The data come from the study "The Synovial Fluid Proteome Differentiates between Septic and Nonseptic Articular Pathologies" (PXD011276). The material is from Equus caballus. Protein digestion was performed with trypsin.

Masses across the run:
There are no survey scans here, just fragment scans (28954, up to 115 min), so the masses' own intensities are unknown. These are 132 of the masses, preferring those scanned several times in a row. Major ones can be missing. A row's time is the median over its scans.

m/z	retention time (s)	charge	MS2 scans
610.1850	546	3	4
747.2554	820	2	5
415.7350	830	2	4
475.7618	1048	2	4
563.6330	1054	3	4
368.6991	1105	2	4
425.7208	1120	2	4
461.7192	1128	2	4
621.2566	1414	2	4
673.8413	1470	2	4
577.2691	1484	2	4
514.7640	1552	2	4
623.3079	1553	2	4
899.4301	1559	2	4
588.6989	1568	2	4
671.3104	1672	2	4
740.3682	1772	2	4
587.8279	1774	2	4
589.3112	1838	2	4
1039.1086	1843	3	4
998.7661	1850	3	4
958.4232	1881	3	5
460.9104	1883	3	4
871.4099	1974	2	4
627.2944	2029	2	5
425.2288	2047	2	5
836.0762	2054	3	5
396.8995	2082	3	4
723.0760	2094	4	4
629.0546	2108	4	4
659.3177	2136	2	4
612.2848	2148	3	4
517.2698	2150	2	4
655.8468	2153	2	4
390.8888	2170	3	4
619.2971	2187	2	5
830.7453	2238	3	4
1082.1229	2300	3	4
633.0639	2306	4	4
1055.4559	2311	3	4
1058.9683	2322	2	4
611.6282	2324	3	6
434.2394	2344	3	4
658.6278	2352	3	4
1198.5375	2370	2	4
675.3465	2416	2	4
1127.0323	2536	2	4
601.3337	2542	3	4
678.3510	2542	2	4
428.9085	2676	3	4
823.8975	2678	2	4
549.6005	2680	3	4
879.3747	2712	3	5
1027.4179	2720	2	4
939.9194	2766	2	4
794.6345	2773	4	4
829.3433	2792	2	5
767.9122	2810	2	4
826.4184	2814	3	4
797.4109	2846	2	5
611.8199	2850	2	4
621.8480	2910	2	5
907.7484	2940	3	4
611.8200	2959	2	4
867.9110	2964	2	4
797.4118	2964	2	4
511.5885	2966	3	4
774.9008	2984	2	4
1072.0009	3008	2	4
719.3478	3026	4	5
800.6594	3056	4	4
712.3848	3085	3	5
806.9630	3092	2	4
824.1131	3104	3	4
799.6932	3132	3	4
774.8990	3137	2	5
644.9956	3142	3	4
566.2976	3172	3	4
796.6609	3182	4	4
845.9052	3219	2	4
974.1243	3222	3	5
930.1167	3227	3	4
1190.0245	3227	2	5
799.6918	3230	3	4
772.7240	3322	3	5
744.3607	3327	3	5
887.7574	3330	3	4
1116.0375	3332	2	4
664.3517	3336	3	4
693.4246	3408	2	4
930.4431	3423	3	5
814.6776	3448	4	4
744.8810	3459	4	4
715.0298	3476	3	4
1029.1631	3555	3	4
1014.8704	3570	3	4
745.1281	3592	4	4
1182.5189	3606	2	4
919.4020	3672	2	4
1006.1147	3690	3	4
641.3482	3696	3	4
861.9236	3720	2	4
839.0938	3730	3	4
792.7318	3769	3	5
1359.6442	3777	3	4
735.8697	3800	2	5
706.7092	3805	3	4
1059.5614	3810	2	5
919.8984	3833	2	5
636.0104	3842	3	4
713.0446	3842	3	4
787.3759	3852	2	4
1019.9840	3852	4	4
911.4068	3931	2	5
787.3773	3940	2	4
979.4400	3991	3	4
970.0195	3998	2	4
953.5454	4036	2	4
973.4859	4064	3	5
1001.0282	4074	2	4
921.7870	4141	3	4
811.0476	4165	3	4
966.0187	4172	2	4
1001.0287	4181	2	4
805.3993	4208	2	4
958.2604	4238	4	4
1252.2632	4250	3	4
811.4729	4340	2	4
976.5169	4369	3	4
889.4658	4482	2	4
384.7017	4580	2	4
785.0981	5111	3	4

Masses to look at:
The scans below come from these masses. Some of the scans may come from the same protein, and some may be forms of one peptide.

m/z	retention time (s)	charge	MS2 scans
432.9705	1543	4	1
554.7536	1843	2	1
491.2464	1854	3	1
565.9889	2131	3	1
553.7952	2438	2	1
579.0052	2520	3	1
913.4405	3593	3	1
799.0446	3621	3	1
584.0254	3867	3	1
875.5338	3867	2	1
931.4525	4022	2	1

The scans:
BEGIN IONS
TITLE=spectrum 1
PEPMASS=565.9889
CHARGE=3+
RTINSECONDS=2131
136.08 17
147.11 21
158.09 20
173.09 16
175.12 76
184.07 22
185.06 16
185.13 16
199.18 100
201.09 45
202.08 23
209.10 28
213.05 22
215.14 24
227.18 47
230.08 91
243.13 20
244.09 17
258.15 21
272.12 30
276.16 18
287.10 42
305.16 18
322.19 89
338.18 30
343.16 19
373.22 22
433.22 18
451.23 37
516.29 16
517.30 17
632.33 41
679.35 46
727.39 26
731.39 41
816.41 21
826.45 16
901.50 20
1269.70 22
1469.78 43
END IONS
Peptide: LLAEALNQVSQRPTR
How sure: 0.90
Protein: protein kinase C (PRKCD, A0A9L0SNH0)
Fragment ions: 199.18 -> a2; 175.12 -> y1; 227.18 -> b2; 1469.78 -> y13; 272.12 -> int AEA; 727.39 -> y6-NH3; 1269.70 -> y11; 373.22 -> y3; 158.09 -> y1-NH3; 826.45 -> y7-NH3

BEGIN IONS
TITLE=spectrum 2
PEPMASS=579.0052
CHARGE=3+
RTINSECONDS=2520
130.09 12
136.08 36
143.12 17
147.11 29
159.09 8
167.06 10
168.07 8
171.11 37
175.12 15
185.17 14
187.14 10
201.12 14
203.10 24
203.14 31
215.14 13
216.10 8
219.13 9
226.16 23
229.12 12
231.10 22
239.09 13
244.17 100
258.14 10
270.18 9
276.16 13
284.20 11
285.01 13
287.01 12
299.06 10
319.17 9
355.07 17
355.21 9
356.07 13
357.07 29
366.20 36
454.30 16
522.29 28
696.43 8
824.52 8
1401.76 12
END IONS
Peptide: IGLVEQDGVKIEPLPK
How sure: 0.90
Protein: Phospholipase A1 member A (ADPRH, A0A5F5PL39)
Fragment ions: 244.17 -> y2; 171.11 -> b2; 147.11 -> y1; 226.16 -> y2-H2O; 143.12 -> a2; 454.30 -> y4; 130.09 -> y1-NH3; 284.20 -> b3; 270.18 -> int GLV; 696.43 -> y6; 824.52 -> y7

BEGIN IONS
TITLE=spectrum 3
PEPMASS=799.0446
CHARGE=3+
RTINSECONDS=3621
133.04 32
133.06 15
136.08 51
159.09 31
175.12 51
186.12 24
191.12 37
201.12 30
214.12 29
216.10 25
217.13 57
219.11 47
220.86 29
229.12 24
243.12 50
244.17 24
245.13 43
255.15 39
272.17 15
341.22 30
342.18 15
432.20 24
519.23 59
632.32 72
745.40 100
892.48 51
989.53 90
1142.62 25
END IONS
Peptide: AFLAGHC(+57.02)LDC(+57.02)FNPFLLSC(+57.02)PR
How sure: 0.90
Protein: Phospholipase A1 member A (ADPRH, A0A5F5PL39)
Fragment ions: 745.40 -> y6; 989.53 -> y8; 632.32 -> y5; 519.23 -> y4; 217.13 -> int PF-CO; 175.12 -> y1; 892.48 -> y7; 219.11 -> b2; 245.13 -> int PF; 255.15 -> y2-NH3; 191.12 -> a2; 133.04 -> Imm-C(cam); 201.12 -> int LS; 432.20 -> y3; 229.12 -> int LD; 272.17 -> y2

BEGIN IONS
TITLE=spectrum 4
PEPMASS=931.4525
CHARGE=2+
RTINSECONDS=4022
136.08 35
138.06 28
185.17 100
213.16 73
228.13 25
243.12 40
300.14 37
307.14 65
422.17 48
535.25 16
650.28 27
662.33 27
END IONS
Peptide: VLMSVQYFLEDIDC(+57.02)K at M+2
How sure: 0.90
Protein: protein kinase C (PRKCD, A0A9L0SNH0)
Fragment ions: 185.17 -> a2; 213.16 -> b2; 307.14 -> y2; 422.17 -> y3; 136.08 -> Imm-Y; 650.28 -> y5; 228.13 -> int VQ; 535.25 -> y4

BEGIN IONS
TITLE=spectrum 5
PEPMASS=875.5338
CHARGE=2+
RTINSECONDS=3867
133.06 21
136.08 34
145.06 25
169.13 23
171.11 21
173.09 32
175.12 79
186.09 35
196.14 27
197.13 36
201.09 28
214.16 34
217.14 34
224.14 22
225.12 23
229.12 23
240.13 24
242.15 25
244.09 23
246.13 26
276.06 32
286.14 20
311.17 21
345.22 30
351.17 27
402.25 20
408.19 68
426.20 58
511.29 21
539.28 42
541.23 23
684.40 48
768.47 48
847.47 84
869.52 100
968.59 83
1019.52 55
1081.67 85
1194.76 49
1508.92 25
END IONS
Peptide: QLGSGLLLVTGPLVLNR
How sure: 0.99
Protein: 60S ribosomal protein L6 (A0A9L0TLM5)
Fragment ions: 869.52 -> y8; 1081.67 -> y10; 968.59 -> y9; 175.12 -> y1; 426.20 -> b5-NH3; 1194.76 -> y11; 768.47 -> y7; 539.28 -> b6-NH3; 214.16 -> a2; 1508.92 -> y15; 242.15 -> b2; 145.06 -> int GS; 225.12 -> b2-NH3; 224.14 -> b2-H2O; 171.11 -> int LG; 402.25 -> y3
Likely interfering peptide: AEGSDVANAVLDGADC(+57.02)IMLSGETAKGDYPLEAVR, charge 4, m/z 874.42; its peaks: 201.09 -> b2; 345.22 -> y3; 684.40 -> y6; 847.47 -> y7; 1019.52 -> y9

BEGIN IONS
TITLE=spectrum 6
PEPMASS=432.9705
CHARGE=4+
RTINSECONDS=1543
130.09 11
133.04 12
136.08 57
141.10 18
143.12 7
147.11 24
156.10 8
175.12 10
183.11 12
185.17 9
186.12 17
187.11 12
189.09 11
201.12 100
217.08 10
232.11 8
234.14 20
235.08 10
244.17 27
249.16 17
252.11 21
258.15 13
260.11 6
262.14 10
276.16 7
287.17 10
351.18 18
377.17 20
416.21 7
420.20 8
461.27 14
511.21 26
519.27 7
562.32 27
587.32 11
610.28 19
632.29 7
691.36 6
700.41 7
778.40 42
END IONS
Peptide: DLNHVC(+57.02)VISETGKEK
How sure: 0.90
Protein: Hypoxanthine phosphoribosyltransferase (HPRT1, F6SZG4)
Fragment ions: 201.12 -> a2; 778.40 -> y7; 562.32 -> y5; 511.21 -> int NHVC(+57.02); 147.11 -> y1; 351.18 -> int NHV; 461.27 -> y4; 258.15 -> y2-H2O; 133.04 -> Imm-C(cam); 130.09 -> y1-NH3; 287.17 -> int TGK; 276.16 -> y2; 416.21 -> int ETGK; 691.36 -> y6

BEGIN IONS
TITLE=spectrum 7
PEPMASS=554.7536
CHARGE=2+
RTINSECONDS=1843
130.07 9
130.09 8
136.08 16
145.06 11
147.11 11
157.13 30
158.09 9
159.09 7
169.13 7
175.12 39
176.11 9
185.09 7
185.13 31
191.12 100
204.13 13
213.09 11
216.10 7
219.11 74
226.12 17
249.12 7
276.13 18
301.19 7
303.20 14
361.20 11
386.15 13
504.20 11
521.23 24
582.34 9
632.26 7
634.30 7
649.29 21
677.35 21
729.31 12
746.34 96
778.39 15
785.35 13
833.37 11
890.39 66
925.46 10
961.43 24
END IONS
Peptide: FAGSPQC(+57.02)WR
How sure: 0.99
Protein: Cytokine like 1 (CYTL1, F6WCB7)
Fragment ions: 191.12 -> a2; 746.34 -> y5; 219.11 -> b2; 890.39 -> y7; 175.12 -> y1; 961.43 -> y8; 521.23 -> y3; 649.29 -> y4; 276.13 -> b3; 226.12 -> int PQ; 386.15 -> int PQC(+57.02); 729.31 -> y5-NH3; 504.20 -> y3-NH3; 361.20 -> y2; 145.06 -> int GS; 833.37 -> y6; 158.09 -> y1-NH3; 159.09 -> Imm-W; 185.09 -> int SP; 216.10 -> int AGS; 632.26 -> y4-NH3

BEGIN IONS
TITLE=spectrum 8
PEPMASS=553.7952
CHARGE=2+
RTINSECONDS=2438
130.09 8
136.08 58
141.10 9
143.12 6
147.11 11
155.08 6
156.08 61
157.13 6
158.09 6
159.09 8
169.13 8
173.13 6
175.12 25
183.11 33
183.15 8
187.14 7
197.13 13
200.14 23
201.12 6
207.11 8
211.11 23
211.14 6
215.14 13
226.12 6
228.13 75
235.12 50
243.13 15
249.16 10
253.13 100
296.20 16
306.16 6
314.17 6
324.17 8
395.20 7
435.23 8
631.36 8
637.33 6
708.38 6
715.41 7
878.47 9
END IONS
Peptide: LNIELEAAPH
How sure: 0.99
Protein: Nicotinamide phosphoribosyltransferase (NAMPT, A0A3Q2GY82)
Fragment ions: 253.13 -> y2; 228.13 -> b2; 156.08 -> y1; 235.12 -> y2-H2O; 200.14 -> a2; 211.11 -> b2-NH3; 243.13 -> int IE; 215.14 -> int IE-CO; 324.17 -> y3; 395.20 -> y4; 637.33 -> y6; 314.17 -> int LEA

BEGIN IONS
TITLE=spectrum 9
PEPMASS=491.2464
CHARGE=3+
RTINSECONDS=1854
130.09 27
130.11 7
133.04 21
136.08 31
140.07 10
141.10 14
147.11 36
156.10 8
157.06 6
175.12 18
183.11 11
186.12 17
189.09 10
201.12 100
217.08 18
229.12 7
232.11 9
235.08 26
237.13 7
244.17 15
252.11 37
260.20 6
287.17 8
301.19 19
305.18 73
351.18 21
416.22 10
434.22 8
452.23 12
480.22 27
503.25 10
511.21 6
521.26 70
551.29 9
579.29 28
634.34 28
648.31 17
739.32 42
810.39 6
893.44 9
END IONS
Against scan 6, this peptide measures about 257.14 Da lighter. The peaks in common include scan 6's y1. Moved by the same mass: scan 6's y5 to 305.18 (y3 here), y6 to 434.22 (y4 here), y7 to 521.26 (y5 here).
Peptide: DLNHVC(+57.02)VISETGK
How sure: 0.99
Protein: Hypoxanthine phosphoribosyltransferase (HPRT1, F6SZG4)
Fragment ions: 201.12 -> a2; 305.18 -> y3; 521.26 -> y5; 739.32 -> b6; 252.11 -> int NH; 147.11 -> y1; 634.34 -> y6; 579.29 -> b5; 480.22 -> b4; 130.09 -> y1-NH3; 133.04 -> Imm-C(cam); 351.18 -> int NHV; 217.08 -> int SE; 186.12 -> y2-H2O; 452.23 -> a4; 503.25 -> y5-H2O; 189.09 -> int SE-CO; 416.22 -> y4-H2O; 551.29 -> a5; 893.44 -> y8; 287.17 -> y3-H2O; 434.22 -> y4; 229.12 -> b2; 237.13 -> int HV; 511.21 -> int NHVC(+57.02)

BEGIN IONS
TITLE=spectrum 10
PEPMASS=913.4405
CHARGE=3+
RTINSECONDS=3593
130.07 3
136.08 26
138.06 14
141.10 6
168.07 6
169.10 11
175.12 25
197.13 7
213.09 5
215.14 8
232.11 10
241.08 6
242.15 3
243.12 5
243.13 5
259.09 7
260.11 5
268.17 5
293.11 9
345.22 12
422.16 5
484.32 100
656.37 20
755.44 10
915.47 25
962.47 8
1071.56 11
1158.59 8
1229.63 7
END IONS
Peptide: LEGDMATIQVYEETSGVC(+57.02)VGDPVLR
How sure: 0.90
Protein: V-type proton ATPase catalytic subunit A (ATP6V1A, F6YBT5)
Fragment ions: 484.32 -> y4; 136.08 -> Imm-Y; 915.47 -> y8; 175.12 -> y1; 656.37 -> y6; 1071.56 -> y10; 755.44 -> y7; 232.11 -> int VC(+57.02)-CO; 293.11 -> int YE; 1158.59 -> y11; 215.14 -> a2; 197.13 -> int PV; 259.09 -> int EE; 241.08 -> int EE-H2O; 422.16 -> int YEE; 260.11 -> int VC(+57.02); 243.13 -> b2; 213.09 -> int DP; 242.15 -> int IQ

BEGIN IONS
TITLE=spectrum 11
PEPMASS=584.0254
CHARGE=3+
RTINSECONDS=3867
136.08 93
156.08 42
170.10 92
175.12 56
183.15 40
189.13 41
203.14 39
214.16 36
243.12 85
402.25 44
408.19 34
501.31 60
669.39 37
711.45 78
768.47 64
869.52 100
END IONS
Same neutral mass as scan 5, in a different charge state and at about the same time. Recurring here: that scan's y1, y3, y7 and y8.
Peptide: QLGSGLLLVTGPLVLNR
How sure: 0.90
Protein: 60S ribosomal protein L6 (A0A9L0TLM5)
Fragment ions: 869.52 -> y8; 711.45 -> y6; 768.47 -> y7; 501.31 -> y4; 175.12 -> y1; 402.25 -> y3; 669.39 -> b7; 214.16 -> a2

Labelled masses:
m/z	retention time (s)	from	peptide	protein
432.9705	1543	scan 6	DLNHVC(+57.02)VISETGKEK	HPRT1
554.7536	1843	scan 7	FAGSPQC(+57.02)WR	CYTL1
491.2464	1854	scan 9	DLNHVC(+57.02)VISETGK	HPRT1
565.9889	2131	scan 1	LLAEALNQVSQRPTR	PRKCD
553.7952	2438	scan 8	LNIELEAAPH	NAMPT
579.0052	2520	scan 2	IGLVEQDGVKIEPLPK	ADPRH
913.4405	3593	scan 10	LEGDMATIQVYEETSGVC(+57.02)VGDPVLR	ATP6V1A
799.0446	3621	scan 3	AFLAGHC(+57.02)LDC(+57.02)FNPFLLSC(+57.02)PR	ADPRH
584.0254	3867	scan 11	QLGSGLLLVTGPLVLNR	60S ribosomal protein L6 (A0A9L0TLM5)
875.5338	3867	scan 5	QLGSGLLLVTGPLVLNR	60S ribosomal protein L6 (A0A9L0TLM5)
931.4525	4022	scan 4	VLMSVQYFLEDIDC(+57.02)K at M+2	PRKCD

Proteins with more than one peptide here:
- Scans 1 and 4: 2 peptides of protein kinase C (PRKCD, A0A9L0SNH0). These scans cover residues 114-128 and 286-300 of its 703 residues.
- Scans 2 and 3: 2 peptides of Phospholipase A1 member A (ADPRH, A0A5F5PL39). These scans cover residues 287-322 of its 512 residues.
- Scans 6 and 9: 2 peptides of Hypoxanthine phosphoribosyltransferase (HPRT1, F6SZG4). These scans cover residues 201-215 of its 224 residues.